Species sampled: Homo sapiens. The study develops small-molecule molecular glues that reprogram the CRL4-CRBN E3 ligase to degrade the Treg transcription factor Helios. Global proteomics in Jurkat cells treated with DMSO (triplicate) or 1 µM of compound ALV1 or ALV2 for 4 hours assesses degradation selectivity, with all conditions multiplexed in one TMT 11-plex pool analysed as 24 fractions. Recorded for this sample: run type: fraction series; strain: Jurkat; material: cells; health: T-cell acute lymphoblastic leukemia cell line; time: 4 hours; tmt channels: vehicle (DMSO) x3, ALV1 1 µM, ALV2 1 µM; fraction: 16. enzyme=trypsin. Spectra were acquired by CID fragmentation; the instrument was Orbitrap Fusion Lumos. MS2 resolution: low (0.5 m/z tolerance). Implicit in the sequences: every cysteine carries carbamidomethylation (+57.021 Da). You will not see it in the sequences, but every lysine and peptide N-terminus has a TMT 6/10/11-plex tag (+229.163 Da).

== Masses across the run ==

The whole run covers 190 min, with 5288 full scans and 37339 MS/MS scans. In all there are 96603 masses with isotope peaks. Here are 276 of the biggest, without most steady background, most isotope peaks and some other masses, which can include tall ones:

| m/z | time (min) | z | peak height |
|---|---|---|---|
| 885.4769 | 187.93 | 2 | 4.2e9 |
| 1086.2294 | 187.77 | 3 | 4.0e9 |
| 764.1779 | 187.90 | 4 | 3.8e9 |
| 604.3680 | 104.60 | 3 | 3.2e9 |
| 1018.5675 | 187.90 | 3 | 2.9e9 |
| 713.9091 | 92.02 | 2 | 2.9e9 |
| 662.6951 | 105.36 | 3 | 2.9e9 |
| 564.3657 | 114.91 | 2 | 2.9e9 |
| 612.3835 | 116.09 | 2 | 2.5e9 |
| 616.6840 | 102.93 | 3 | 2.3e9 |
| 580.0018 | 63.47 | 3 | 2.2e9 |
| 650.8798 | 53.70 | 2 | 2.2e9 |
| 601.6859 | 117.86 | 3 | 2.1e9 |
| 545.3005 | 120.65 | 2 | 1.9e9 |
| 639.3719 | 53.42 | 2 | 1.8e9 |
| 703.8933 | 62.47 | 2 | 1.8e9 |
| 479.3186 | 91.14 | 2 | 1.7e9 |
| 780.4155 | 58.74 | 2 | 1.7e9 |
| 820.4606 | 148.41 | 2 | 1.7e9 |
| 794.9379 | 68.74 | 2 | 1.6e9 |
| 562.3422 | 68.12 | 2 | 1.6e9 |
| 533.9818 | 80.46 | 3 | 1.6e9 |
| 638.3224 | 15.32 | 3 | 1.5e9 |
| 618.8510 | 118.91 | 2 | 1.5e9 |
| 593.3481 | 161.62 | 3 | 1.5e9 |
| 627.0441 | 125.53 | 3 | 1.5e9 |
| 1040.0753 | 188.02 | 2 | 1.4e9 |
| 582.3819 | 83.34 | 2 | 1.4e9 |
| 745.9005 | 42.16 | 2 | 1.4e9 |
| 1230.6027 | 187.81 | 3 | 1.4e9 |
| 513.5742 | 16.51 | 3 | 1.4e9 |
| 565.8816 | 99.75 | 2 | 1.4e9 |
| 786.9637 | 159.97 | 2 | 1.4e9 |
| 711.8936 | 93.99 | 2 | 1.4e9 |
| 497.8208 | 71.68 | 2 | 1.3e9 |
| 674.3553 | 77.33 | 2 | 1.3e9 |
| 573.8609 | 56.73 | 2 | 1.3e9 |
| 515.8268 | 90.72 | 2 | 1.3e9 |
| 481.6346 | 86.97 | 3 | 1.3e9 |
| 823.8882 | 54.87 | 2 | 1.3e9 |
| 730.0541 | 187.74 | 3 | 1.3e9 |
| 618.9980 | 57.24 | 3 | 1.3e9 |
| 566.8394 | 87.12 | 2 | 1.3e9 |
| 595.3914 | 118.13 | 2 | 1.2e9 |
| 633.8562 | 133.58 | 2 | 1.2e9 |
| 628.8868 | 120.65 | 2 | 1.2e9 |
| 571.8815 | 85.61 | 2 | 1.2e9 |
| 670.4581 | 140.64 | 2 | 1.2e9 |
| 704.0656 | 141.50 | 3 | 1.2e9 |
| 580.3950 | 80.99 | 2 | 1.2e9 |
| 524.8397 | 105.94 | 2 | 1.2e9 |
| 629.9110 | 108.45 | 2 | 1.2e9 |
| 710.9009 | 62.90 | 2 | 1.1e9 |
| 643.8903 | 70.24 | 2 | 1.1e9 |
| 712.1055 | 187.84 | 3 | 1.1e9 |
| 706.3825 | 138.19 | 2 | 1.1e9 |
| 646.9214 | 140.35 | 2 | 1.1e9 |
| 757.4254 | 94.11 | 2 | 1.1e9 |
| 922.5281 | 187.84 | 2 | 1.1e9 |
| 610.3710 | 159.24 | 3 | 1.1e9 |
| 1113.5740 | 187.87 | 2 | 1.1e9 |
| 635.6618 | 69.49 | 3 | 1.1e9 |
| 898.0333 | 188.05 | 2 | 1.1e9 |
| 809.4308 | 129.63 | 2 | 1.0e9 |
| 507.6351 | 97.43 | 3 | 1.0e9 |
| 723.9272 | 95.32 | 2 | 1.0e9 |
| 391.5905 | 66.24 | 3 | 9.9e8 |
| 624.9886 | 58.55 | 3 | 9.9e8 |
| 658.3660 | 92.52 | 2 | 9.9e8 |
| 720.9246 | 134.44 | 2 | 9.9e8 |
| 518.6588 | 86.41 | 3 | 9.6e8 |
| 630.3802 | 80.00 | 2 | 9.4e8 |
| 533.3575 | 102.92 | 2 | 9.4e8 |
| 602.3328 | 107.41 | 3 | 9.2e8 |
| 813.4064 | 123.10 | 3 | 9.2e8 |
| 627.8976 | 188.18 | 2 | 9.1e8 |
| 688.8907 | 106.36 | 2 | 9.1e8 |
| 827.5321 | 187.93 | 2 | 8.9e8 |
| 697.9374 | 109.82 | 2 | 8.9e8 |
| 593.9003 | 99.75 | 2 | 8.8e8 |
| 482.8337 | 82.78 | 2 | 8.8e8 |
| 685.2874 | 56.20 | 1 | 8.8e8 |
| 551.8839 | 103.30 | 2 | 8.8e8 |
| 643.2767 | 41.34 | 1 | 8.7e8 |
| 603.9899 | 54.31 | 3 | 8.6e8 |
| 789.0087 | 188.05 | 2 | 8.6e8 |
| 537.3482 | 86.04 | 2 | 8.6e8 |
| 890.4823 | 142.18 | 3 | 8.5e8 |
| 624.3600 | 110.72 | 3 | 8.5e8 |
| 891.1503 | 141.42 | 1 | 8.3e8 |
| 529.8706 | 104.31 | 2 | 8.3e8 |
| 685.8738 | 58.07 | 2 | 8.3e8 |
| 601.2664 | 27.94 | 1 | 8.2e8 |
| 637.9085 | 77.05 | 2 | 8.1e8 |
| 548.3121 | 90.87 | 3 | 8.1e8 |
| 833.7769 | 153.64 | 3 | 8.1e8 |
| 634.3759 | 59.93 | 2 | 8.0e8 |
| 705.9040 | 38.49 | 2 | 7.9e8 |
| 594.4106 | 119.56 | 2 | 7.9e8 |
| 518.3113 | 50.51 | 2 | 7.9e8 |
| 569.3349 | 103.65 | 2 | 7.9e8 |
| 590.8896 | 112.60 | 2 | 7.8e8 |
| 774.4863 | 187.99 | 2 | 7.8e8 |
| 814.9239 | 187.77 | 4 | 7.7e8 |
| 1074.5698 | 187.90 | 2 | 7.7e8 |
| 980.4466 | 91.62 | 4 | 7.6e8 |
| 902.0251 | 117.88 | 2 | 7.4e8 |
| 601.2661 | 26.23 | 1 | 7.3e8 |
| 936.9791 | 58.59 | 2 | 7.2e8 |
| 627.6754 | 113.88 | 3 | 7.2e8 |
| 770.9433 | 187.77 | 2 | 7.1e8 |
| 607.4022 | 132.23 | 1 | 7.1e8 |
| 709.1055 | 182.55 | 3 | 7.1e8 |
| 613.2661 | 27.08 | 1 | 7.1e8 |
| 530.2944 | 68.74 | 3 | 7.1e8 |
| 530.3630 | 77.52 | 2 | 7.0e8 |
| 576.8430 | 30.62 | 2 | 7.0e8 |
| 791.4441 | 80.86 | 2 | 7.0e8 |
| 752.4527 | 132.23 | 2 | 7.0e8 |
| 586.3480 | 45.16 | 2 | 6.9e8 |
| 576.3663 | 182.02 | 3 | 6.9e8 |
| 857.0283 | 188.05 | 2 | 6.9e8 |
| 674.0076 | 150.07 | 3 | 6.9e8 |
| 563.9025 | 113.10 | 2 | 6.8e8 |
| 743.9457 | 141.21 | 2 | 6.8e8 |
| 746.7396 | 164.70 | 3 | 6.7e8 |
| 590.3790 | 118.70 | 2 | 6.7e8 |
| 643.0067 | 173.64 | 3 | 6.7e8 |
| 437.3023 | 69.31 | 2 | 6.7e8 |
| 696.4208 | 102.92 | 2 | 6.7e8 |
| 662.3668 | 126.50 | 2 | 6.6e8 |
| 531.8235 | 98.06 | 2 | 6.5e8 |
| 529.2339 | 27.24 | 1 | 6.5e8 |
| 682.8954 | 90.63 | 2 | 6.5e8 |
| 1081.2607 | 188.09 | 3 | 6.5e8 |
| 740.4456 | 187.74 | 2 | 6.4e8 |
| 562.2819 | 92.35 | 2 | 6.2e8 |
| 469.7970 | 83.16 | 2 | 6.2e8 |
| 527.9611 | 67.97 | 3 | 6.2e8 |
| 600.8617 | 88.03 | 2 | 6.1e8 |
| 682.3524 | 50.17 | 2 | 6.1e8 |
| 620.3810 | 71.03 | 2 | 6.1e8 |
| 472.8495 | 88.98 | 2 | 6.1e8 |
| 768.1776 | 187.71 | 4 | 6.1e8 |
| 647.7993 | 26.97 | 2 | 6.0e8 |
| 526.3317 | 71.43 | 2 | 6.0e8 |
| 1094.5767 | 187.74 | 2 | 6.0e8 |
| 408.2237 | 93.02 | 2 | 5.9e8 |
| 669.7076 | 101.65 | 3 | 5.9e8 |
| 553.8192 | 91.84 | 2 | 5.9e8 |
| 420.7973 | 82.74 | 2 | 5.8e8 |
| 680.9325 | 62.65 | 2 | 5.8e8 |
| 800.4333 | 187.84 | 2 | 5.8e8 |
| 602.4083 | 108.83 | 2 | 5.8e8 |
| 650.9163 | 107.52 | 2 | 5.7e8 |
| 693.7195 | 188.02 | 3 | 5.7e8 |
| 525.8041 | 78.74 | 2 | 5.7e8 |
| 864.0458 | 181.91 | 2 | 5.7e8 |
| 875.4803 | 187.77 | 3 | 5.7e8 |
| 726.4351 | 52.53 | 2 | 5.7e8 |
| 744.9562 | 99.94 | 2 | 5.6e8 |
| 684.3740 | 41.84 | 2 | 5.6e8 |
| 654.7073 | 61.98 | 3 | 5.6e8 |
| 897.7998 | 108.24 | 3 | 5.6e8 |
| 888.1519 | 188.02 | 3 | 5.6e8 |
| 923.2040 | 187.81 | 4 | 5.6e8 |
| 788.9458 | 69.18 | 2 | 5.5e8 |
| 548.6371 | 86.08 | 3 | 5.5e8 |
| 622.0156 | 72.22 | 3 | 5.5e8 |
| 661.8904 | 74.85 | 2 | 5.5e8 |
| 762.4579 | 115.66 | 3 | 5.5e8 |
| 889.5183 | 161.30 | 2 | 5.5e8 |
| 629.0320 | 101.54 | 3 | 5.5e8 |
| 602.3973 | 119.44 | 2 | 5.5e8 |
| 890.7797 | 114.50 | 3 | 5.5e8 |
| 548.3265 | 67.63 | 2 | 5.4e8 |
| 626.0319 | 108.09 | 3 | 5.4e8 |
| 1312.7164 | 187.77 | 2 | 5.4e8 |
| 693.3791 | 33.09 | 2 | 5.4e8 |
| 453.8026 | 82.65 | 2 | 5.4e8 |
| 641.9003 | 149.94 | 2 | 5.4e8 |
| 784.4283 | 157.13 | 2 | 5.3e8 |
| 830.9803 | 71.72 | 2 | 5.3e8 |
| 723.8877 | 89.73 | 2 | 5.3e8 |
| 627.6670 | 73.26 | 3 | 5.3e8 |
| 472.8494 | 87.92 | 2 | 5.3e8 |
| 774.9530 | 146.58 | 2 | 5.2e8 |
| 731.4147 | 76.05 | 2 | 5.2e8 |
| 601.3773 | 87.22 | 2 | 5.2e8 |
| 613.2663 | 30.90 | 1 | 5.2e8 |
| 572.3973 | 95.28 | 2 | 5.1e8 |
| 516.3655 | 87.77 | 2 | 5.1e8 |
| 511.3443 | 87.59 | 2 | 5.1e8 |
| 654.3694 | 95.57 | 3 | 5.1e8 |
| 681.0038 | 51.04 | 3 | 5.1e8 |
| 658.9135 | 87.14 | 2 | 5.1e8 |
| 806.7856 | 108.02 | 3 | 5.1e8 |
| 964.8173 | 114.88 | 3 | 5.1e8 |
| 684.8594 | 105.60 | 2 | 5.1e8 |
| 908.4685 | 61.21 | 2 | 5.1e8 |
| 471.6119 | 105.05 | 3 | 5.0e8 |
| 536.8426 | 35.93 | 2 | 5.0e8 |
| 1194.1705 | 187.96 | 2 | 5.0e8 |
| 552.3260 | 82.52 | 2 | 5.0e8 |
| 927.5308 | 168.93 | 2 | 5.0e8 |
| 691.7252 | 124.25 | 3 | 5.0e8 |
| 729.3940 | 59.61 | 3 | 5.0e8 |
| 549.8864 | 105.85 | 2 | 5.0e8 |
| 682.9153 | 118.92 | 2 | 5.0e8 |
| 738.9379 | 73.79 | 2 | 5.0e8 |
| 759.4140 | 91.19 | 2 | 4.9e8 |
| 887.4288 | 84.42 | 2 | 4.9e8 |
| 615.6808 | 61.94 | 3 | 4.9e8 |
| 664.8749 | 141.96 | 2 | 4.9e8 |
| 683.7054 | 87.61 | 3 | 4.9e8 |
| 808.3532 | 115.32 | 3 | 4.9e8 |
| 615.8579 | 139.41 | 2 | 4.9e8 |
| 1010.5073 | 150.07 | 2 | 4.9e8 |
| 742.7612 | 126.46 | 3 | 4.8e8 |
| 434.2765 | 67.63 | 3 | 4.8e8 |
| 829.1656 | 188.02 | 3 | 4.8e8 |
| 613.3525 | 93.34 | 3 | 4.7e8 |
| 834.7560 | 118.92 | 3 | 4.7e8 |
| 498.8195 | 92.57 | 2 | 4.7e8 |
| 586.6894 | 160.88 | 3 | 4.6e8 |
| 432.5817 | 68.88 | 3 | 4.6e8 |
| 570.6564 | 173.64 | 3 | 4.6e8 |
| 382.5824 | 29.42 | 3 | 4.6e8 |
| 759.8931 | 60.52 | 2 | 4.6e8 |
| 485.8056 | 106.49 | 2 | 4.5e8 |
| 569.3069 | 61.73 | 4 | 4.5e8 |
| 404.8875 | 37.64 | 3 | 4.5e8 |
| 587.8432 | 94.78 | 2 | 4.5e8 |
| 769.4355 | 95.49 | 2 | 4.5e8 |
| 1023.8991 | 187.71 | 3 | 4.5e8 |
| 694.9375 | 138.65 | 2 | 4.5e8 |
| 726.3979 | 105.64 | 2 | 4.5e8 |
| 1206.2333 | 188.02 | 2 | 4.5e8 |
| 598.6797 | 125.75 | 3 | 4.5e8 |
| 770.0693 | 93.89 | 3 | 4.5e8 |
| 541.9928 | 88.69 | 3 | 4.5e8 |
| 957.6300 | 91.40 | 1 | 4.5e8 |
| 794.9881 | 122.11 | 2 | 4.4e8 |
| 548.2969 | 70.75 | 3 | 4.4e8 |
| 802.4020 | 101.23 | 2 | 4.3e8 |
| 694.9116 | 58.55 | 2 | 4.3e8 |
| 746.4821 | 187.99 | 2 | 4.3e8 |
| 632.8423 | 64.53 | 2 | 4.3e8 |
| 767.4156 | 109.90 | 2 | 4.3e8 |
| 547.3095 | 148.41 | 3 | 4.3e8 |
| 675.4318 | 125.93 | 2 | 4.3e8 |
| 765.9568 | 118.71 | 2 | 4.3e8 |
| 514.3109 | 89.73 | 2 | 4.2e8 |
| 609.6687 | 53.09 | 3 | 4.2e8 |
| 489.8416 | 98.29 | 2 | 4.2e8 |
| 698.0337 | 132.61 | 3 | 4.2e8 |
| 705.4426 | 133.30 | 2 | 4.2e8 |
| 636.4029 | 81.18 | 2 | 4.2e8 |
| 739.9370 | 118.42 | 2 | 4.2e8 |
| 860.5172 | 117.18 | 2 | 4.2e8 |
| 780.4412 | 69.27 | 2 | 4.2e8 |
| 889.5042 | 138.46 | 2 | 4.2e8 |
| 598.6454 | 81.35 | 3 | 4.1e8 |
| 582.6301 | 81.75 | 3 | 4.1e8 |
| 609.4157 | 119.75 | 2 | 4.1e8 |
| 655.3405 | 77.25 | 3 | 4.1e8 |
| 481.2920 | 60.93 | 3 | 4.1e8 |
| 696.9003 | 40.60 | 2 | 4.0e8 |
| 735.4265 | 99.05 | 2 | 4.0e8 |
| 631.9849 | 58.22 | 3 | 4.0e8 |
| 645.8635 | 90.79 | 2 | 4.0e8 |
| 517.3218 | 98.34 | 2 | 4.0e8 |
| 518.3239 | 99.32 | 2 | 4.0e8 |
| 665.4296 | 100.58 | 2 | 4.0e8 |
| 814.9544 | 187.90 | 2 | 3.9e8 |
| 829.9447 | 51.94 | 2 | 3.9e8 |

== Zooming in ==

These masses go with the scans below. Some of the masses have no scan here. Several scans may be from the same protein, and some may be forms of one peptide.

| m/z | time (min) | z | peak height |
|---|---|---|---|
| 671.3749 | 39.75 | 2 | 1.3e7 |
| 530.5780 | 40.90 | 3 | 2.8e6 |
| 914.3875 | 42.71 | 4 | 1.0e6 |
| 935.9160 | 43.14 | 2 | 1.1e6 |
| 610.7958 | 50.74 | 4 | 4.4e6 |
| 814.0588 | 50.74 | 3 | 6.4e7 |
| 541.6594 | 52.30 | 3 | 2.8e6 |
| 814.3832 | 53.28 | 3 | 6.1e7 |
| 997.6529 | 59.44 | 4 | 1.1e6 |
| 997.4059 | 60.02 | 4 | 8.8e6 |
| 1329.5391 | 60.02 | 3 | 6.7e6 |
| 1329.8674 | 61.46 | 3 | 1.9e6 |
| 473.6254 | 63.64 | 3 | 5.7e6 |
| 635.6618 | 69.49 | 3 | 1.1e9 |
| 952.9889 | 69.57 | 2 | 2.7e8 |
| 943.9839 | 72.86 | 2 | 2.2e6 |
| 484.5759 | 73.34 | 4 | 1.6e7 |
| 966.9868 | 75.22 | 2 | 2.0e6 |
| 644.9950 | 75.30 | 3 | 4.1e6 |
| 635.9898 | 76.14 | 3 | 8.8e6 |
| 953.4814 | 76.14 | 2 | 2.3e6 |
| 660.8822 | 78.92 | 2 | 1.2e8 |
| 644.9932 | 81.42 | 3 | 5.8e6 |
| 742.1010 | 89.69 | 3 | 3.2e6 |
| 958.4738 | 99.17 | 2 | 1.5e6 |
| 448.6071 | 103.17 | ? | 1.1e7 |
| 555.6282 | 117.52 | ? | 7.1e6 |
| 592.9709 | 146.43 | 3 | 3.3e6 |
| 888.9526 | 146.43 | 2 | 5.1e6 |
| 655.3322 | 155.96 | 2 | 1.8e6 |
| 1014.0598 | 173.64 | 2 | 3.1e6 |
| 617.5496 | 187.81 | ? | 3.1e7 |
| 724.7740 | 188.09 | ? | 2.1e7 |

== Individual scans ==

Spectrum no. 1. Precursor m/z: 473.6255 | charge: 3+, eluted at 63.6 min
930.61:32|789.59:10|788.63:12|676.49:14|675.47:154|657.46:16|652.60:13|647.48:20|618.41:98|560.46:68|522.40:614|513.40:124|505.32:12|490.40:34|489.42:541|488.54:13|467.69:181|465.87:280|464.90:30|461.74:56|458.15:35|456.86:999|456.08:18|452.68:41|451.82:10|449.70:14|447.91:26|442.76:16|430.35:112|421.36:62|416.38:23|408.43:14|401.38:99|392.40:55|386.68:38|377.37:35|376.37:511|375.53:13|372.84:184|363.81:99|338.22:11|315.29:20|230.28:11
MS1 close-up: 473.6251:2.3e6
What it could be:
#1 SSTLGPSALK	99%
Ion assignments:
y1 +K	376.37
y2 +L	489.42
y3 +A	560.46
y4 +S	647.48
y5^2 +P	372.84
y6^2 +G	401.38
y7^2 +L	458.15
b4	618.41
b5 +G	675.47
b6^2 +P	386.68
b7^2 +S	430.35
b8 +A	930.61
b8^2	465.87
b9^2 +L	522.40
y5-18^2	363.81
y6-18^2	392.40
b7-18^2	421.36
b8-18^2	456.86
b9-18^2	513.40
precursor-18^3	467.69
y1 M+1	377.37
y2 M+1	490.40
b5 M+1	676.49

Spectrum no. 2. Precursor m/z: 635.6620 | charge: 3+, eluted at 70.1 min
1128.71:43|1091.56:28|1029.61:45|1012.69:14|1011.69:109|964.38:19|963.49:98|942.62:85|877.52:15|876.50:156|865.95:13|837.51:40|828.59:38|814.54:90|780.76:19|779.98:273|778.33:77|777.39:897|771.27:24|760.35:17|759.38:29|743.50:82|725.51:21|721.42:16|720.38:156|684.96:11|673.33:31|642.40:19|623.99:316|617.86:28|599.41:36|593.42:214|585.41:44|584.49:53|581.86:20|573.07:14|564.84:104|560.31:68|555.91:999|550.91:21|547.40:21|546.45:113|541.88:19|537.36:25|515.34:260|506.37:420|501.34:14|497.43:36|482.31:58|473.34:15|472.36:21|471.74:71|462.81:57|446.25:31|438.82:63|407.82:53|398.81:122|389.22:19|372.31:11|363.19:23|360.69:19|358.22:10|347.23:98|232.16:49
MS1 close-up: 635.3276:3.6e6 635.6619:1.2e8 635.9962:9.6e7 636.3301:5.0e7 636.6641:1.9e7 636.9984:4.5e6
What it could be:
#1 EILGTAQSVGCNVDGR	99%
Ion assignments:
y2 +GR	232.16
y3 +D	347.23
y4 +V	446.25
y5 +N	560.31
y6 +C	720.38
y7 +G	777.39
y8 +V	876.50
y8^2	438.82
y9 +S	963.49
y9^2	482.31
y10 +Q	1091.56
y10^2	546.45
y11^2 +A	581.86
b2 +EI	472.36
b5 +LGT	743.50
b6 +A	814.54
b7 +Q	942.62
b8 +S	1029.61
b8^2	515.34
b9 +V	1128.71
b9^2	564.84
b10^2 +G	593.42
b11^2 +C	673.33
b13^2 +NV	779.98
b14^2 +D	837.51
y7-18	759.38
y10-18^2	537.36
b5-18	725.51
b8-18	1011.69
b8-18^2	506.37
b9-18^2	555.91
b10-18^2	584.49
b14-18^2	828.59
y6 M+1	721.42
y7-18 M+1	760.35
y7 M+1	778.33
y8 M+1	877.52
y9 M+1	964.38
b8-18 M+1	1012.69

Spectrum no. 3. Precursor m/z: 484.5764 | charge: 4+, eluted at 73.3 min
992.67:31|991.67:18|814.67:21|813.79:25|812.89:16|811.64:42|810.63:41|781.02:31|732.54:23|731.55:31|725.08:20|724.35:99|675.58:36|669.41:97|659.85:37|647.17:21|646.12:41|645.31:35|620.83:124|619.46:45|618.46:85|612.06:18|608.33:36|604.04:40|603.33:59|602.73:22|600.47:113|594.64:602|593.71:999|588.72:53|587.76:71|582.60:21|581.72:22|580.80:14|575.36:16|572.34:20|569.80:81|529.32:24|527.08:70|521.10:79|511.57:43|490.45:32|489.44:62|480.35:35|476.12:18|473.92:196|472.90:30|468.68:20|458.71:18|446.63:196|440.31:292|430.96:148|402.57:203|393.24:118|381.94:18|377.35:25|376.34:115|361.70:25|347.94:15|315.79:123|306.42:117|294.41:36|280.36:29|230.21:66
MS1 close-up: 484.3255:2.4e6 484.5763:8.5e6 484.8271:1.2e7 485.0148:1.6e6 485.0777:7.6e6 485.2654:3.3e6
What it could be:
#1 KKPYLELK	99%
Ion assignments:
y1 +K	376.34
y2 +L	489.44
y3 +E	618.46
y4 +L	731.55
y6 +PY	991.67
b4^3	402.57
b5^3 +L	440.31
b6^2 +E	724.35
y3-18	600.47
b4-18^2	593.71
y1 M+1	377.35
y3 M+1	619.46

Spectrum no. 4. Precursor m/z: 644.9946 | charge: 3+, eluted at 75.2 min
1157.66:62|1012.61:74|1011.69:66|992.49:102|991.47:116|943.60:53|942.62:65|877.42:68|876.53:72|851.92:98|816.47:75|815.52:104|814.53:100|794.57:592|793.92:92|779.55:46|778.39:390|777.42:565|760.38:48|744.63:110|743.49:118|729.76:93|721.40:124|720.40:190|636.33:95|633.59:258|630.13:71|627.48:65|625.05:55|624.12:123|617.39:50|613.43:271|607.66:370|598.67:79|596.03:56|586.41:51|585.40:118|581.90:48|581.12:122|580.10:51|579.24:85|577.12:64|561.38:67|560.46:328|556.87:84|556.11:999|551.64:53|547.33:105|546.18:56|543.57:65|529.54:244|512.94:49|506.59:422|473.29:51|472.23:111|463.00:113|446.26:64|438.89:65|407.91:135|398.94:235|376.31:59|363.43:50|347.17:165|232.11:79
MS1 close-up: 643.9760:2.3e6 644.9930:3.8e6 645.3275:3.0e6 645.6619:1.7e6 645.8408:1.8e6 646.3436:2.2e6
Relative to scan 2, the neutral mass is about 28.00 Da heavier. Recurring here: scan 2's b7, y2, y3, y4, y6, y7, y8 and y8^2. Shifted by that mass, divided by the ion's charge: scan 2's b8^2 to 529.54, b9^2 to 579.24, b10^2 to 607.66, b13^2 to 793.92, y9 to 991.47.
What it could be:
#1 EILGTAQS(fo)VGCNVDGR	90%
Ion assignments:
y2 +GR	232.11
y3 +D	347.17
y4 +V	446.26
y6 +CN	720.40
y7 +G	777.42
y8 +V	876.53
y8^2	438.89
y9 +S(fo)	991.47
y11^2 +AQ	596.03
b3 +EIL	585.40
b5 +GT	743.49
b6 +A	814.53
b6^2	407.91
b7 +Q	942.62
b8^2 +S(fo)	529.54
b9^2 +V	579.24
b10^2 +G	607.66
b13^2 +CNV	793.92
y7-17	760.38
y10^2 or y5	560.46
b3 M+1	586.41

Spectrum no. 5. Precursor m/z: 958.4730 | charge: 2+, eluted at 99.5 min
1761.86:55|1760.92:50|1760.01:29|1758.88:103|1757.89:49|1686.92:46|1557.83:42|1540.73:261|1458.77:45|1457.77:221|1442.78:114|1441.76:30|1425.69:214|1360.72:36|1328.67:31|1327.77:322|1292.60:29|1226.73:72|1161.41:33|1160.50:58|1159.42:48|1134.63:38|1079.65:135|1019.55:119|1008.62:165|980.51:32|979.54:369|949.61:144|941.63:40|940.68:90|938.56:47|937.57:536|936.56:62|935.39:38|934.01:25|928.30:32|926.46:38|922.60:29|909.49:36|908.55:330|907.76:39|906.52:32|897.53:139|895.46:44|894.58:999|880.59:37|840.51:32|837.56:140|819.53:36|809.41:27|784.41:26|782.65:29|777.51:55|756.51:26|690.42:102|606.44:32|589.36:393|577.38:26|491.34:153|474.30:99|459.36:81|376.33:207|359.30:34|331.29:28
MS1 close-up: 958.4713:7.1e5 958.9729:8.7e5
What it could be:
#1 EDDTFAAPSFDDK	99%
Ion assignments:
y1 +K	376.33
y2 +D	491.34
y3 +D	606.44
y5 +SF	840.51
y6 +P	937.57
y7 +A	1008.62
y8 +A	1079.65
y9 +F	1226.73
y10 +T	1327.77
y11 +D	1442.78
y12 +D	1557.83
b2 +ED	474.30
b3 +D	589.36
b4 +T	690.42
b5 +F	837.56
b6 +A	908.55
b7 +A	979.54
b11	1425.69
b12 +D	1540.73
b5-18	819.53
b10-18	1292.60
a1	331.29
a5	809.41
a6	880.59
precursor-18^2	949.61
b6 M+1	909.49
y6 M+1	938.56
b7 M+1	980.51
y10 M+1	1328.67

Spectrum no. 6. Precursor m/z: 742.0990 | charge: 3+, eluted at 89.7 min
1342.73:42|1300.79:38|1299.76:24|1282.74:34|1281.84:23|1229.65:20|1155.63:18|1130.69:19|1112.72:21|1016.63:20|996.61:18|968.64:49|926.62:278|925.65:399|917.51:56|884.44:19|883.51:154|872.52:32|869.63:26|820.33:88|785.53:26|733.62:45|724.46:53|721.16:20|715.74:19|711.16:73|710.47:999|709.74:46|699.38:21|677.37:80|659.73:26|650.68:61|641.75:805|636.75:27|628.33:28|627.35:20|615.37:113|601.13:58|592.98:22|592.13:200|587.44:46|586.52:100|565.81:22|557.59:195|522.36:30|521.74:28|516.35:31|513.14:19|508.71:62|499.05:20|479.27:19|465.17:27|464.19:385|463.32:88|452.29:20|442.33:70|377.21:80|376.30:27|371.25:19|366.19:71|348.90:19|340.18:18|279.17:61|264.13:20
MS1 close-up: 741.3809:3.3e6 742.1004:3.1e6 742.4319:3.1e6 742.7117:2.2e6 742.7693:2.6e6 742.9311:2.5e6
What it could be:
#1 AAVHTYGIASVPNQPLK	99%
Ion assignments:
y1 +K	376.30
y3 +PL	586.52
y6 +PNQ	925.65
y6^2	463.32
y11^2	677.37
b6	872.52
b8^2 +GI	521.74
b9^2 +A	557.59
b10^2 +S	601.13
b11 +V	1299.76
b14^2 +PNQ	820.33
y9^2 or b10-18^2	592.13
y3 M+1	587.44
y6 M+1	926.62

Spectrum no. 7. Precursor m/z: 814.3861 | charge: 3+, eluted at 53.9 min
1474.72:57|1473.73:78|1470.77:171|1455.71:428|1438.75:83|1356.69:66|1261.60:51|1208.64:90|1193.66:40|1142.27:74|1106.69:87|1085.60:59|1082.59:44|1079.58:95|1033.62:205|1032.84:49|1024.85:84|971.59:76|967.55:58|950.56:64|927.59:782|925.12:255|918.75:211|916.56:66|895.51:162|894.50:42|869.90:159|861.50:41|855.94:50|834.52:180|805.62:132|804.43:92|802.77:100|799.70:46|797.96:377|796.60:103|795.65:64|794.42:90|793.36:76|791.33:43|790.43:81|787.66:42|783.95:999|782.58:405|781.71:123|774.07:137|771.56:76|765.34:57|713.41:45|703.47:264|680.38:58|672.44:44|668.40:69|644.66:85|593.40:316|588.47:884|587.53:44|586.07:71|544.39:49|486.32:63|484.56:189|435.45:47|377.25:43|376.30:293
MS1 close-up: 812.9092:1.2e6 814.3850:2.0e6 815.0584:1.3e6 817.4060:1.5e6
What it could be:
#1 FTN(deam)SNTPNSYNHMDPDK	95%
Ion assignments:
y1 +K	376.30
y3 +PD	588.47
y4 +D	703.47
y5 +M	834.52
y6 +H	971.59
y6^2	486.32
y7 +N	1085.60
y9^2 +SY	668.40
y11^2 +PN	774.07
y14^2 +SNT	925.12
b3 +FTN(deam)	593.40
b4 +S	680.38
b5 +N	794.42
b6 +T	895.51
b8 +PN	1106.69
b9 +S	1193.66
b10 +Y	1356.69
b11 +N	1470.77
b12^2 +H	804.43
b13^2 +M	869.90
b14^2 +D	927.59
b14-18^2	918.75

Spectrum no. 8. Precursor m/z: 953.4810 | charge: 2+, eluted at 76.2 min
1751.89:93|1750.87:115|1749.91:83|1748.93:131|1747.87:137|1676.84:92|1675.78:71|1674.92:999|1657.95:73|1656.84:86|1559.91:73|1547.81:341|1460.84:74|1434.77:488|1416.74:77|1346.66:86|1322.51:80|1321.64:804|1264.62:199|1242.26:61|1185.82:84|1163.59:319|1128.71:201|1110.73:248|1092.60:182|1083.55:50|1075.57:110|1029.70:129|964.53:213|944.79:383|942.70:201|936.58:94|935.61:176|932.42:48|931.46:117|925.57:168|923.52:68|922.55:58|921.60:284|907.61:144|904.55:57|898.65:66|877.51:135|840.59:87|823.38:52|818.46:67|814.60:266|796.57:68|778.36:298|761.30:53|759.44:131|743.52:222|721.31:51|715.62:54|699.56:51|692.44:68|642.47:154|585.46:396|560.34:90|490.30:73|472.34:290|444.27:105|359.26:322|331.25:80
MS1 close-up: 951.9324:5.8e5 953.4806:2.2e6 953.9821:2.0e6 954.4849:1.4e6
Relative to scan 2, this peptide measures about 0.98 Da heavier. Recurring here: that scan's b2, b5, b6, b7, b8 and b9.
What it could be:
#1 EILGTAQSVGCN(deam)VDGR	95%
Ion assignments:
y6	721.31
y7 +G	778.36
y8 +V	877.51
y9 +S	964.53
y10 +Q	1092.60
y11 +A	1163.59
y12 +T	1264.62
y13 +G	1321.64
y14 +L	1434.77
y15 +I	1547.81
b1 +E	359.26
b2 +I	472.34
b3 +L	585.46
b4 +G	642.47
b5 +T	743.52
b6 +A	814.60
b7 +Q	942.70
b8 +S	1029.70
b9 +V	1128.71
b10 +G	1185.82
b12 +CN(deam)	1460.84
b13 +V	1559.91
b14 +D	1674.92
y7-17	761.30
y10-17	1075.57
y14-18	1416.74
b6-18	796.57
b7-17	925.57
b9-18	1110.73
b14-18	1656.84
a1	331.25
a2	444.27
a5	715.62
precursor-18^2	944.79
y13 M+1	1322.51
b14 M+1	1675.78

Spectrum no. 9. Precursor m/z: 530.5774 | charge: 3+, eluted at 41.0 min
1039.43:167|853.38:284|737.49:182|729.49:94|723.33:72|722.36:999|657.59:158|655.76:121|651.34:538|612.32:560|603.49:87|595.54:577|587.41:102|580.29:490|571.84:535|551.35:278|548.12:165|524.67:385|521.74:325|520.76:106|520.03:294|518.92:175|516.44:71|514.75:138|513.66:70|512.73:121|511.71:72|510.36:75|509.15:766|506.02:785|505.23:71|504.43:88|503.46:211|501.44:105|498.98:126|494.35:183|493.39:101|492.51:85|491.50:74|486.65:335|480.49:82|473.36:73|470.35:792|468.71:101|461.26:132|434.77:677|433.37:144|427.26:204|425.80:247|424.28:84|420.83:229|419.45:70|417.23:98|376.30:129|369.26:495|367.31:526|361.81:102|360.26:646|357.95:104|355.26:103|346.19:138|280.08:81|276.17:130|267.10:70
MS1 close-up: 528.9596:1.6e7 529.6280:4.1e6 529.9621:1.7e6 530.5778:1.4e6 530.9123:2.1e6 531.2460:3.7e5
What it could be:
#1 HPSWMAAYHM(ox)N	99%
Ion assignments:
y2 +M(ox)N	280.08
y3 +H	417.23
y4 +Y	580.29
y5 +A	651.34
y6 +A	722.36
y6^2	361.81
y7 +M	853.38
y7^2	427.26
y8 +W	1039.43
y10^2 +PS	612.32
b1 +H	367.31
b3 +PS	551.35
b3^2	276.17
b4 +W	737.49
b4^2	369.26
b5^2 +M	434.77
b6^2 +A	470.35
b7^2 +A	506.02
b8^2 +Y	587.41
b9^2 +H	655.76
b10^2 +M(ox)	729.49
b10^3	486.65
y10-18^2	603.49
b5-18^2	425.80
b6-18^2	461.26
precursor-18^3	524.67
y6 M+1	723.33

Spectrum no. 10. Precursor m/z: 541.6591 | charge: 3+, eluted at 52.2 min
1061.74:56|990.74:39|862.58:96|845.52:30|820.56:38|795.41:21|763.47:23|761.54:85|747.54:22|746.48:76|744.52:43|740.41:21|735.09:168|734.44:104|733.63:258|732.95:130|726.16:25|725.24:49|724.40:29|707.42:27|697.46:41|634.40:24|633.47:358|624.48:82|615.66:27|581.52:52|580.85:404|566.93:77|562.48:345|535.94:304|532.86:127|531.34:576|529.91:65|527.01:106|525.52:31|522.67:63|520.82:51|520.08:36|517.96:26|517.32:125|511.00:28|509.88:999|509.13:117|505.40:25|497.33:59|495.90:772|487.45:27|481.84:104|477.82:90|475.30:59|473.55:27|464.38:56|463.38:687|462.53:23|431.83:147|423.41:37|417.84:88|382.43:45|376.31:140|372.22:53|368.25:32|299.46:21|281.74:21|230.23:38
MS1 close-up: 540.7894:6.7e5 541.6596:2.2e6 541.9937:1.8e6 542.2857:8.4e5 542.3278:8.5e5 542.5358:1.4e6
What it could be:
#1 RETFVQAVSK	99%
Ion assignments:
y1 +K	376.31
y2 +S	463.38
y3 +V	562.48
y3^2	281.74
y4 +A	633.47
y5 +Q	761.54
b4	763.47
b5 +V	862.58
b5^2	431.83
b6^2 +Q	495.90
b7 +A	1061.74
b7^2	531.34
b8^2 +V	580.85
b9^2 +S	624.48
y5-17	744.52
b2-18	497.33
b4-17	746.48
b5-17	845.52
precursor-18^3	535.94
y2 M+1	464.38
y4 M+1	634.40
b4-17 M+1	747.54

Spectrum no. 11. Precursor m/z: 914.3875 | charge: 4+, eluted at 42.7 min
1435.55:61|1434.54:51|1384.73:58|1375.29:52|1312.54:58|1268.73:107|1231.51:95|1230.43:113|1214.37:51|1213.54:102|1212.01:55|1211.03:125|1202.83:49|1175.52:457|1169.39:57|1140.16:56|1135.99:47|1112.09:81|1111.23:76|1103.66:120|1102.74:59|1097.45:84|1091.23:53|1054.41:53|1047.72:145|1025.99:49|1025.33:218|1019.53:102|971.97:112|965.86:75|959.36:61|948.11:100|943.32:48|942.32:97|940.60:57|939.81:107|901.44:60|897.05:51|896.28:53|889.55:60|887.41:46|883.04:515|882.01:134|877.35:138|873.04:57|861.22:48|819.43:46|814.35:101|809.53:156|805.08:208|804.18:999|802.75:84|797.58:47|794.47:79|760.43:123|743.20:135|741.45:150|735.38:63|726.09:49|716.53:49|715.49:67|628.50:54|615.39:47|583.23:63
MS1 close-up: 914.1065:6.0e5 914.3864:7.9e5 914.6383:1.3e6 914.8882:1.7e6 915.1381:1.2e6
What it could be:
#1 TPSLSSSGSSDGGTRPSSSQQGFGDDEACSM(ox)DTN	90%
Ion assignments:
y5	583.23
y6 +C	743.20
y7 +A	814.35
y11	1230.43
y13 +GF	1434.54
b4	628.50
b5 +S	715.49
b7 +SS	889.55
b15^2	804.18
b18^2 +PSS	939.81
b21^2 +SQQ	1111.23
b23^2 or y11-17	1213.54
y11 M+1	1231.51

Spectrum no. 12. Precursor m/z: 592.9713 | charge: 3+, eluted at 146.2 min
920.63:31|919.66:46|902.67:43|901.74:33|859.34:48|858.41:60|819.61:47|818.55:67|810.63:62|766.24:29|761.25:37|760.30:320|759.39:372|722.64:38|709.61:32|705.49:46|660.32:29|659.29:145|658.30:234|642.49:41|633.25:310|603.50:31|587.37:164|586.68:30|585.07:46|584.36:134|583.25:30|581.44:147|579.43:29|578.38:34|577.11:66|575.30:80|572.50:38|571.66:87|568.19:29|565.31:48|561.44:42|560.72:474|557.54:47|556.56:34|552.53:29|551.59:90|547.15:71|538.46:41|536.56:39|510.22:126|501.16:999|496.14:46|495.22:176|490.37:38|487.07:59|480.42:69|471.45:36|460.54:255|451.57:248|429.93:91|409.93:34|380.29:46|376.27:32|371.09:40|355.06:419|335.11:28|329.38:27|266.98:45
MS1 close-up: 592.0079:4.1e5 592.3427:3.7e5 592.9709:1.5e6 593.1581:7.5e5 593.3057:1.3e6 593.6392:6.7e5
What it could be:
#1 FGTLGLTVTYCCR	99%
Ion assignments:
y2 +CR	335.11
y3 +C	495.22
y4 +Y	658.30
y5 +T	759.39
y6 +V	858.41
y6^2	429.93
y9^2 +GLT	565.31
b5	705.49
b6 +L	818.55
b7 +T	919.66
b7^2	460.54
b8^2 +V	510.22
b9^2 +T	560.72
b7-18^2	451.57
b8-18^2	501.16
b9-18^2	551.59
b10-18^2	633.25
precursor-18^3	587.37
y3 M+1	496.14
b7 M+1	920.63

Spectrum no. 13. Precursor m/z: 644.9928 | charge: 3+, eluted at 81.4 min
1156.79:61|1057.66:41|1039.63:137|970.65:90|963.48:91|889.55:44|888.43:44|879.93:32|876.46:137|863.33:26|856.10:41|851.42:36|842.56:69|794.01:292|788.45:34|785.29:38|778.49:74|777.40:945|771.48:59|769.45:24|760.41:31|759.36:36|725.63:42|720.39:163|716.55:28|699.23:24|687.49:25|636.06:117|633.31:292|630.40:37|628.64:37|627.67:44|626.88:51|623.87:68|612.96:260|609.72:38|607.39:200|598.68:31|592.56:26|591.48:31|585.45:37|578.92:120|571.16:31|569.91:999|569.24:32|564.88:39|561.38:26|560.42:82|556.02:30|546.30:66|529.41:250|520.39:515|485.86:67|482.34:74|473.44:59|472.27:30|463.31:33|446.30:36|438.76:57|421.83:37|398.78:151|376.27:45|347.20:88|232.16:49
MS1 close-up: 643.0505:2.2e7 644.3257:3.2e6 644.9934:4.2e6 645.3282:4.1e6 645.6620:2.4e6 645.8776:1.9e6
The same precursor as scan 4, but 6 min later. A modification may sit on another residue here, which would move the fragments between the two sites. The peaks in common include that scan's b13^2, y2, y3, y4, y6, y7, y8 and y8^2.
What it could be:
#1 EILGT(fo)AQSVGCNVDGR	85%
Ion assignments:
y2 +GR	232.16
y3 +D	347.20
y4 +V	446.30
y5 +N	560.42
y6 +C	720.39
y7 +G	777.40
y8 +V	876.46
y8^2	438.76
y9 +S	963.48
y9^2	482.34
y10^2 +Q	546.30
b2 +EI	472.27
b3 +L	585.45
b5 +GT(fo)	771.48
b6 +A	842.56
b7 +Q	970.65
b8 +S	1057.66
b8^2	529.41
b9 +V	1156.79
b9^2	578.92
b10^2 +G	607.39
b11^2 +C	687.49
b13^2 +NV	794.01
y7-18	759.36
b8-18	1039.63
b8-18^2	520.39
b9-18^2	569.91
y5 M+1	561.38
y7 M+1	778.49

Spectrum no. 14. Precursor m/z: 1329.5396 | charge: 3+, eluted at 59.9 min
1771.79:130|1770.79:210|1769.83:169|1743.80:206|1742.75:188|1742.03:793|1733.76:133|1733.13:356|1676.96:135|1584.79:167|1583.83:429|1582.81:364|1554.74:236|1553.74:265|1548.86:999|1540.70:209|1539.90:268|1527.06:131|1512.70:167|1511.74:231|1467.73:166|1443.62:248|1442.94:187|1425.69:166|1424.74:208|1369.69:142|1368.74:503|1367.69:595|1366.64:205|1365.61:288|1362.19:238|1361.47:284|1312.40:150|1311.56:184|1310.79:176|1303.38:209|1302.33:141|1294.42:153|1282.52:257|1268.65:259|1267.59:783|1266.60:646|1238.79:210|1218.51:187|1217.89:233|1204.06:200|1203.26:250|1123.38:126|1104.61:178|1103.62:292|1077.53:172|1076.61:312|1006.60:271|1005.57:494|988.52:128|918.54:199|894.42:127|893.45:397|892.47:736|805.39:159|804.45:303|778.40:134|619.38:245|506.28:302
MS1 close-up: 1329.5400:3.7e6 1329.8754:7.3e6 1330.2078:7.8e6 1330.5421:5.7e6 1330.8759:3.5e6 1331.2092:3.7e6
What it could be:
#1 VCECNPNYTGSACDCSLDTSTCEASNGQICNGR	99%
Ion assignments:
y4	506.28
y5 +I	619.38
y7 +GQ	804.45
y8 +N	918.54
y9 +S	1005.57
y10 +A	1076.61
y12 +CE	1365.61
y14 +ST	1553.74
y16 +DT	1769.83
y20^2	1123.38
y21^2 +C	1203.26
y22^2 +A	1238.79
y24^2 +GS	1310.79
y25^2 +T	1361.47
y26^2 +Y	1442.94
b4	778.40
b5 +N	892.47
b7 +PN	1103.62
b8 +Y	1266.60
b9 +T	1367.69
b10 +G	1424.74
b11 +S	1511.74
b12 +A	1582.81
b13 +C	1742.75
b19^2	1217.89
b21^2 +ST	1311.56
y9-17	988.52
y7 M+1	805.39
b5 M+1	893.45
y9 M+1	1006.60
y10 M+1	1077.53
b7 M+1	1104.61
y12 M+1	1366.64
b9 M+1	1368.74
b10 M+1	1425.69
b11 M+1	1512.70
y14 M+1	1554.74
b13 M+1	1743.80
y16 M+1	1770.79

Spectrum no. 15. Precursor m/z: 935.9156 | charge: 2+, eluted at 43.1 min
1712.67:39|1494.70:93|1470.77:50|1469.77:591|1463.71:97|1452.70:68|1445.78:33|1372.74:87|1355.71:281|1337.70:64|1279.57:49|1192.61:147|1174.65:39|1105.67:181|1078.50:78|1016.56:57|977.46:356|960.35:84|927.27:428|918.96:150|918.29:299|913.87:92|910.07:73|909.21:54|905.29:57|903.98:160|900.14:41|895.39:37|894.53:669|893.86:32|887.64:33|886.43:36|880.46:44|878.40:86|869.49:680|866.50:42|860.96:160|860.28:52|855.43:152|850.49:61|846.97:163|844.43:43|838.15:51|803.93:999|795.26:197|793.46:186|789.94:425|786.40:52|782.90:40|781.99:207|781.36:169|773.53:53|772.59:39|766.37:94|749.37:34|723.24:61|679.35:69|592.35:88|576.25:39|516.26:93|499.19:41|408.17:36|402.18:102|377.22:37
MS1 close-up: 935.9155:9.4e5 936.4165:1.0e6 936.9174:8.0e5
What it could be:
#1 FTNSNTPNSYNHMD	99%
Ion assignments:
y3 +HMD	402.18
y4 +N	516.26
y6 +SY	766.37
y7 +N	880.46
y8 +P	977.46
y9 +T	1078.50
y11 +SN	1279.57
y13 +TN	1494.70
b1 +F	377.22
b3 +TN	592.35
b5 +SN	793.46
b6 +T	894.53
b8 +PN	1105.67
b10 +SY	1355.71
b11 +N	1469.77
b12^2 +H	803.93
b13^2 +M	869.49
y4-17	499.19
y6-17	749.37
y8-17	960.35
b9-18	1174.65
b10-18	1337.70
b11-17	1452.70
a6	866.50
b9 or y10	1192.61
precursor-18^2	927.27
b6 M+1	895.39
b11 M+1	1470.77

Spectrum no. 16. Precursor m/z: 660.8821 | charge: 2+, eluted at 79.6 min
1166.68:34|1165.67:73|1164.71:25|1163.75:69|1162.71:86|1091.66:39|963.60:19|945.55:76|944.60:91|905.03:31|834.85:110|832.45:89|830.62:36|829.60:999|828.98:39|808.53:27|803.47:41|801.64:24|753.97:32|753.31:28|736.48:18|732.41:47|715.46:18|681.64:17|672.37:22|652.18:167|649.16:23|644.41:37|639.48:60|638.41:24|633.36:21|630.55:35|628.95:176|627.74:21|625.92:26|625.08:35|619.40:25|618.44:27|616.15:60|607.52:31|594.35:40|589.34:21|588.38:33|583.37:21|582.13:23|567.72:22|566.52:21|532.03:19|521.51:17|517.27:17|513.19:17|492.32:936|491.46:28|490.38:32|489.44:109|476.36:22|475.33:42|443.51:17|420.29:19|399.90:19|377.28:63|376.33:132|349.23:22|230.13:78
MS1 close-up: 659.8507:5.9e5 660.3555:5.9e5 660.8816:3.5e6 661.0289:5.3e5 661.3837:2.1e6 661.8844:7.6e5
What it could be:
#1 FDPNEIK	99%
Ion assignments:
y1 +K	376.33
y2 +I	489.44
y3 +E	618.44
y4 +N	732.41
y5 +P	829.60
y6 +D	944.60
b1 +F	377.28
b2 +D	492.32
b3 +P	589.34
b5 +NE	832.45
b6 +I	945.55
y4-17	715.46
a1	349.23
precursor-18^2	652.18
y2 M+1	490.38
y5 M+1	830.62

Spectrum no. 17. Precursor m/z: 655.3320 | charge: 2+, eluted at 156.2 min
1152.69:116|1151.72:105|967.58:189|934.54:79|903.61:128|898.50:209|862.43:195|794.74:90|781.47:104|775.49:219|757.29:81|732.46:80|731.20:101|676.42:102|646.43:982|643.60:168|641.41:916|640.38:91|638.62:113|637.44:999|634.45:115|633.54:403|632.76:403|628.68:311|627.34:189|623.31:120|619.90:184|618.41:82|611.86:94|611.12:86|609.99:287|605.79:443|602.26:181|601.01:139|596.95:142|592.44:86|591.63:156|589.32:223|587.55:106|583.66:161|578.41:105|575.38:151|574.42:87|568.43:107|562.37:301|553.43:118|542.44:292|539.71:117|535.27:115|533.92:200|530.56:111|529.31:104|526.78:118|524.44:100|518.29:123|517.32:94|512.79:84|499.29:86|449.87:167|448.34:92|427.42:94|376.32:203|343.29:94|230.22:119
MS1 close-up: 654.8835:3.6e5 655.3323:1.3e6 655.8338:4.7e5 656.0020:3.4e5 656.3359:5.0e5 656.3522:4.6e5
What it could be: unassigned

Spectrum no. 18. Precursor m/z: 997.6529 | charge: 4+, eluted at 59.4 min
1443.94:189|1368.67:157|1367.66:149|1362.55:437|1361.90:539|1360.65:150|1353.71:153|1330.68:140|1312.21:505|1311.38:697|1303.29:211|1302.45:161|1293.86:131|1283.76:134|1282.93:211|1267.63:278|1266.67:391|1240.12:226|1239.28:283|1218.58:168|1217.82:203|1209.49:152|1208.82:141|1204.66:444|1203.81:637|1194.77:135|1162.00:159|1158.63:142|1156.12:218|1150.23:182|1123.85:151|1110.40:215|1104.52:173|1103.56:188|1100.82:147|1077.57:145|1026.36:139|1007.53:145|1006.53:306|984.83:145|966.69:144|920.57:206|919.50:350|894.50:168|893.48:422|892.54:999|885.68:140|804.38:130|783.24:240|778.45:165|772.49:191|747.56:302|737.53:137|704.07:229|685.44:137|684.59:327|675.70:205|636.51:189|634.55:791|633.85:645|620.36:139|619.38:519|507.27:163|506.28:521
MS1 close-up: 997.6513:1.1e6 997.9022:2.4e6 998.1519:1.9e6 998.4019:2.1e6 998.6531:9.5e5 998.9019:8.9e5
Relative to scan 14, the neutral mass is about 0.99 Da heavier. Recurring here: scan 14's b9, b19^2, y4, y5, y7, y20^2, y22^2 and y25^2.
What it could be:
#1 VCECNPNYTGSACDCSLDTSTCEASN(deam)GQICNGR	95%
Ion assignments:
y4	506.28
y5 +I	619.38
y6 +Q	747.56
y7 +G	804.38
y8 +N(deam)	919.50
y9 +S	1006.53
y10 +A	1077.57
y20^2	1123.85
y21^2 +C	1203.81
y22^2 +A	1239.28
y24^2 +GS	1311.38
y25^2 +T	1361.90
b4	778.45
b5 +N	892.54
b7 +PN	1103.56
b8 +Y	1266.67
b9 +T	1367.66
b19^2	1217.82
y4 M+1	507.27
y5 M+1	620.36
b5 M+1	893.48
y8 M+1	920.57
y9 M+1	1007.53
b8 M+1	1267.63
b9 M+1	1368.67

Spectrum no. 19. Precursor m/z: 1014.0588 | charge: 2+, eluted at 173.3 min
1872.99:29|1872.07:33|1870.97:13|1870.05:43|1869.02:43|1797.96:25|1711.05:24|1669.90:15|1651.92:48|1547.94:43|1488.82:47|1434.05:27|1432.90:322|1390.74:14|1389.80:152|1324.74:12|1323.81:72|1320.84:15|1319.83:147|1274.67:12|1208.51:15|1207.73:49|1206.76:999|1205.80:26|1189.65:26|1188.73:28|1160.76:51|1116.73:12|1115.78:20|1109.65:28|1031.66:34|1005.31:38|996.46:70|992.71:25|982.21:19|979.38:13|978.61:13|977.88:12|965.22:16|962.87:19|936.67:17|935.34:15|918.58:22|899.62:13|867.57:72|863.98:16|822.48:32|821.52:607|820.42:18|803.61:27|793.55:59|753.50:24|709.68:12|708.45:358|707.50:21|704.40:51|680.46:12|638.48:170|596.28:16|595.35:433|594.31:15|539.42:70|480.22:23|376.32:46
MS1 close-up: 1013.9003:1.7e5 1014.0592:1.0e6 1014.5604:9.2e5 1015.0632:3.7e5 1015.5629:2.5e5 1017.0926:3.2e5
What it could be: no reliable match

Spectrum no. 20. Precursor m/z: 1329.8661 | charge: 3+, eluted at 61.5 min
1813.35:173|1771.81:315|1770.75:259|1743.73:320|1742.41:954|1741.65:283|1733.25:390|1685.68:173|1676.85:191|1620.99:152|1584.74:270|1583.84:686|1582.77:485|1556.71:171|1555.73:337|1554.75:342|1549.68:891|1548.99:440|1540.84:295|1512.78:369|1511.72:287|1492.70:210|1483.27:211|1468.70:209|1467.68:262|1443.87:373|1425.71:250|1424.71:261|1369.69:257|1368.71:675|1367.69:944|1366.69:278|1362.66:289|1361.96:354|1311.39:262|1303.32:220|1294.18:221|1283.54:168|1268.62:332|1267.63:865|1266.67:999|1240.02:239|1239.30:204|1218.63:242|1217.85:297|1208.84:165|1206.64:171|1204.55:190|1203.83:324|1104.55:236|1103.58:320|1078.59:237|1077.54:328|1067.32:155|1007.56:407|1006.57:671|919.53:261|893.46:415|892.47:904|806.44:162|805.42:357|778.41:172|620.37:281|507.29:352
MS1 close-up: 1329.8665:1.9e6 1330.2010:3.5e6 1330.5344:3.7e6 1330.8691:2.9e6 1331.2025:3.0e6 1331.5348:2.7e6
Same neutral mass as scan 18, in a different charge state, but 2 min later. A modification may sit on another residue here, which would move the fragments between the two sites. Recurring here: that scan's b9, b19^2, y8, y9, y10, y21^2, y22^2 and y25^2.
What it could be:
#1 VCECNPNYTGSACDCSLDTSTCEASNGQICN(deam)GR	90%
Ion assignments:
y4	507.29
y5 +I	620.37
y7 +GQ	805.42
y8 +N	919.53
y9 +S	1006.57
y10 +A	1077.54
y11 +E	1206.64
y12 +C	1366.69
y13 +T	1467.68
y14 +S	1554.75
y16 +DT	1770.75
y21^2	1203.83
y22^2 +A	1239.30
y25^2 +TGS	1361.96
y28^2 +PNY	1548.99
y30^2 +CN	1685.68
b4	778.41
b5 +N	892.47
b7 +PN	1103.58
b8 +Y	1266.67
b9 +T	1367.69
b10 +G	1424.71
b11 +S	1511.72
b12 +A	1582.77
b19^2	1217.85
b27^2	1620.99
y30-18^2	1676.85
y24^2 or b21^2	1311.39
y7 M+1	806.44
b5 M+1	893.46
y9 M+1	1007.56
y10 M+1	1078.59
b7 M+1	1104.55
b8 M+1	1267.63
b9 M+1	1368.71
b10 M+1	1425.71
y13 M+1	1468.70
y14 M+1	1555.73
y16 M+1	1771.81

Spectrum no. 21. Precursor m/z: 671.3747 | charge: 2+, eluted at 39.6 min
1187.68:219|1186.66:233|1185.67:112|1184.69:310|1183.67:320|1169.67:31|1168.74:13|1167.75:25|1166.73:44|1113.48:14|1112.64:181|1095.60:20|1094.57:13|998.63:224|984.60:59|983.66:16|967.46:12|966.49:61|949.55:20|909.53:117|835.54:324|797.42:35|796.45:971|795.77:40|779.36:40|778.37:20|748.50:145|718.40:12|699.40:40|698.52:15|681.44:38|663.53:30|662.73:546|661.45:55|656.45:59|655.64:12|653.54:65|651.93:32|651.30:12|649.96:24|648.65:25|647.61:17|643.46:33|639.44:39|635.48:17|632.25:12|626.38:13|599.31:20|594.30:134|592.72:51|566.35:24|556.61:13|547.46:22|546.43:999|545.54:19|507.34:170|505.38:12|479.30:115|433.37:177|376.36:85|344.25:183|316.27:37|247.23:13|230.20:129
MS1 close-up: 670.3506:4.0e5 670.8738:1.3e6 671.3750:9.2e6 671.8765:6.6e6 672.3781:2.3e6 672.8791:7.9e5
What it could be:
#1 NYSSDLGK	99%
Ion assignments:
y1 +K	376.36
y2 +G	433.37
y3 +L	546.43
y4 +D	661.45
y5 +S	748.50
y6 +S	835.54
y7 +Y	998.63
b1 +N	344.25
b2 +Y	507.34
b3 +S	594.30
b4 +S	681.44
b5 +D	796.45
b6 +L	909.53
b7 +G	966.49
y4-18	643.46
b5-18	778.37
b5-17	779.36
a1	316.27
a2	479.30
a3	566.35
precursor-18^2	662.73
y3 M+1	547.46
b5 M+1	797.42
b7 M+1	967.46

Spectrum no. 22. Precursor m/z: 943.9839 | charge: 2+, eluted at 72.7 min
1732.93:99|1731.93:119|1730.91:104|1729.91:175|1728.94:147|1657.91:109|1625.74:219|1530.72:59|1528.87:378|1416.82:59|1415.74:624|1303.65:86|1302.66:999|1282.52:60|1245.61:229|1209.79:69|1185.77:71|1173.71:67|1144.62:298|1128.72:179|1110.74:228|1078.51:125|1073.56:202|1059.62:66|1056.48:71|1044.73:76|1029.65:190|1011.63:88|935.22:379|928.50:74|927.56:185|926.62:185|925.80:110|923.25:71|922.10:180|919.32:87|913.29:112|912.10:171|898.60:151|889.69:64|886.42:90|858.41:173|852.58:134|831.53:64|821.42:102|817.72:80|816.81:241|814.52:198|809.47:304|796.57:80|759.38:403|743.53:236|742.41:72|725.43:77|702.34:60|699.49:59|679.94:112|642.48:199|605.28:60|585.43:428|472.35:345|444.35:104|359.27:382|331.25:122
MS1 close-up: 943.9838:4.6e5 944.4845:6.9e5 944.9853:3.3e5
Against scan 2, the neutral mass is about 18.01 Da lighter. Recurring here: scan 2's b2, b5, b6, b8 and b9. Moved by the same mass: scan 2's y6 to 702.34, y7 to 759.38, y8 to 858.41, y10 to 1073.56.
What it could be:
#1 EILGTAQSVGCNVD(-h2o)GR	80%
Ion assignments:
y6	702.34
y7 +G	759.38
y8 +V	858.41
y10 +QS	1073.56
y11 +A	1144.62
y12 +T	1245.61
y13 +G	1302.66
y14 +L	1415.74
y15 +I	1528.87
b1 +E	359.27
b2 +I	472.35
b3 +L	585.43
b4 +G	642.48
b5 +T	743.53
b6 +A	814.52
b8 +QS	1029.65
b9 +V	1128.72
b10 +G	1185.77
y7-17	742.41
y9-18	927.56
y10-17	1056.48
y14-18^2	699.49
b5-18	725.43
b6-18	796.57
b8-18	1011.63
b9-18	1110.74
a1	331.25
a2	444.35
precursor-18^2	935.22
y13 M+1	1303.65
y14 M+1	1416.82

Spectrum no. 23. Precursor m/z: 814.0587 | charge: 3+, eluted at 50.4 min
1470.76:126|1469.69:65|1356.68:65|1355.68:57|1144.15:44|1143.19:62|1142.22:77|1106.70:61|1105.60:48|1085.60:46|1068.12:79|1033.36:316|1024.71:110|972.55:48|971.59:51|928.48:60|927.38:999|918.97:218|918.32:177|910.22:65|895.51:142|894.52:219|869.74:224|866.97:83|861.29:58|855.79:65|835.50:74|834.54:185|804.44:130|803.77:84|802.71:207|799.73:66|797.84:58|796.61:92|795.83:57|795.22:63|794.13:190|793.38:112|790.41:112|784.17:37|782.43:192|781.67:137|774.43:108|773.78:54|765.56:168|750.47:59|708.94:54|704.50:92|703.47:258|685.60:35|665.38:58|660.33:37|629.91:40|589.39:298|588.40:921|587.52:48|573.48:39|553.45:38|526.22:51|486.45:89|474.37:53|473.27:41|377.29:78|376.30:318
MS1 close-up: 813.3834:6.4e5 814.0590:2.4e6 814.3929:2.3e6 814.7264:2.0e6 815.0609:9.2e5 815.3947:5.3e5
Compared with scan 7, this peptide measures about 0.98 Da lighter. The peaks in common include that scan's b14^2, y1, y3, y4, y5, y6, y6^2 and y7.
What it could be:
#1 FTNSNTPNSYNHMDPDK	99%
Ion assignments:
y1 +K	376.30
y3 +PD	588.40
y4 +D	703.47
y5 +M	834.54
y6 +H	971.59
y6^2	486.45
y7 +N	1085.60
b1 +F	377.29
b5	793.38
b6 +T	894.52
b8 +PN	1105.60
b8^2	553.45
b10 +SY	1355.68
b11 +N	1469.69
b13^2 +HM	869.74
b14^2 +D	927.38
b16^2 +PD	1033.36
y2-18	473.27
y2-17	474.37
y3 M+1	589.39
y4 M+1	704.50
y5 M+1	835.50
b6 M+1	895.51

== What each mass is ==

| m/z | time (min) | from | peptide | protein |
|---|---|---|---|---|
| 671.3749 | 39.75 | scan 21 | NYSSDLGK | TIMELESS |
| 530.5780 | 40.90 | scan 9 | HPSWMAAYHM(ox)N | DDX20 |
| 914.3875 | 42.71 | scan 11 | TPSLSSSGSSDGGTRPSSSQQGFGDDEACSM(ox)DTN | USP4 |
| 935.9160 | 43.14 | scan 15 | FTNSNTPNSYNHMD | TOR1AIP1 |
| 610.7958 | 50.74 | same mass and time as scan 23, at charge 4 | FTNSNTPNSYNHMDPDK | TOR1AIP1 |
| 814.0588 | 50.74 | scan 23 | FTNSNTPNSYNHMDPDK | TOR1AIP1 |
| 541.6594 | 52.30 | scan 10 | RETFVQAVSK | NCAPG2 |
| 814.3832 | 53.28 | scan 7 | FTN(deam)SNTPNSYNHMDPDK | TOR1AIP1 |
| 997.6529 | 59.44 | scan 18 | VCECNPNYTGSACDCSLDTSTCEASN(deam)GQICNGR | ITGB1 |
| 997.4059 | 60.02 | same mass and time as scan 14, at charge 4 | VCECNPNYTGSACDCSLDTSTCEASNGQICNGR | ITGB1 |
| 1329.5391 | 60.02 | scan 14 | VCECNPNYTGSACDCSLDTSTCEASNGQICNGR | ITGB1 |
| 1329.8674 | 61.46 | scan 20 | VCECNPNYTGSACDCSLDTSTCEASNGQICN(deam)GR | ITGB1 |
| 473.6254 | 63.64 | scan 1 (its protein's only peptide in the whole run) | SSTLGPSALK | KIN (rests on one peptide) |
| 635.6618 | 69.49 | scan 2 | EILGTAQSVGCNVDGR | RPL12 |
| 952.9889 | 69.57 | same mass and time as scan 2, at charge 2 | EILGTAQSVGCNVDGR | RPL12 |
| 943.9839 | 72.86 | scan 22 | EILGTAQSVGCNVD(-h2o)GR (uncertain) | RPL12, if the peptide is right |
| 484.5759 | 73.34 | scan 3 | KKPYLELK | USP4 |
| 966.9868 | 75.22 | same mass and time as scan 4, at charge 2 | EILGTAQS(fo)VGCNVDGR | RPL12 |
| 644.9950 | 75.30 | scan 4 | EILGTAQS(fo)VGCNVDGR | RPL12 |
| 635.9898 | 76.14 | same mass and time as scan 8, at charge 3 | EILGTAQSVGCN(deam)VDGR | RPL12 |
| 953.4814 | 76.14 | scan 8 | EILGTAQSVGCN(deam)VDGR | RPL12 |
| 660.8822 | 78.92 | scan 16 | FDPNEIK | RPL12 |
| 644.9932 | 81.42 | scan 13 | EILGT(fo)AQSVGCNVDGR | RPL12 |
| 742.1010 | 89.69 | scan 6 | AAVHTYGIASVPNQPLK | DDX20 |
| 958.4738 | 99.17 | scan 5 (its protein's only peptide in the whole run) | EDDTFAAPSFDDK | DGKD (rests on one peptide) |
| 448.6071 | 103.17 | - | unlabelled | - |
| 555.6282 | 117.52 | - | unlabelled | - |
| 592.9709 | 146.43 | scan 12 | FGTLGLTVTYCCR | DDX20 |
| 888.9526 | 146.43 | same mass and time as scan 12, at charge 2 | FGTLGLTVTYCCR | DDX20 |
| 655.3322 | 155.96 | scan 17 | unlabelled | - |
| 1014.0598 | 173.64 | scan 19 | unlabelled | - |
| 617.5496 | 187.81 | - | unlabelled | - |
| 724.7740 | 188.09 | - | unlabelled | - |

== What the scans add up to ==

- Scans 2, 4, 8, 13 and 16: 2 peptides of Large ribosomal subunit protein uL11 (RPL12, P30050). These scans cover residues 5-11 and 131-146 of its 165 residues. Scan 22 may belong here too.
- Scans 3 and 11: 2 peptides of Ubiquitin carboxyl-terminal hydrolase 4 (USP4, Q13107). These scans cover residues 414-421 and 930-963 of its 963 residues.
- Scans 6, 9 and 12: 3 peptides of Probable ATP-dependent RNA helicase DDX20 (DDX20, Q9UHI6). These scans cover residues 403-415, 457-473 and 802-812 of its 824 residues.
- Scans 7, 15 and 23: 2 peptides of Torsin-1A-interacting protein 1 (TOR1AIP1, Q5JTV8). These scans cover residues 540-556 of its 583 residues.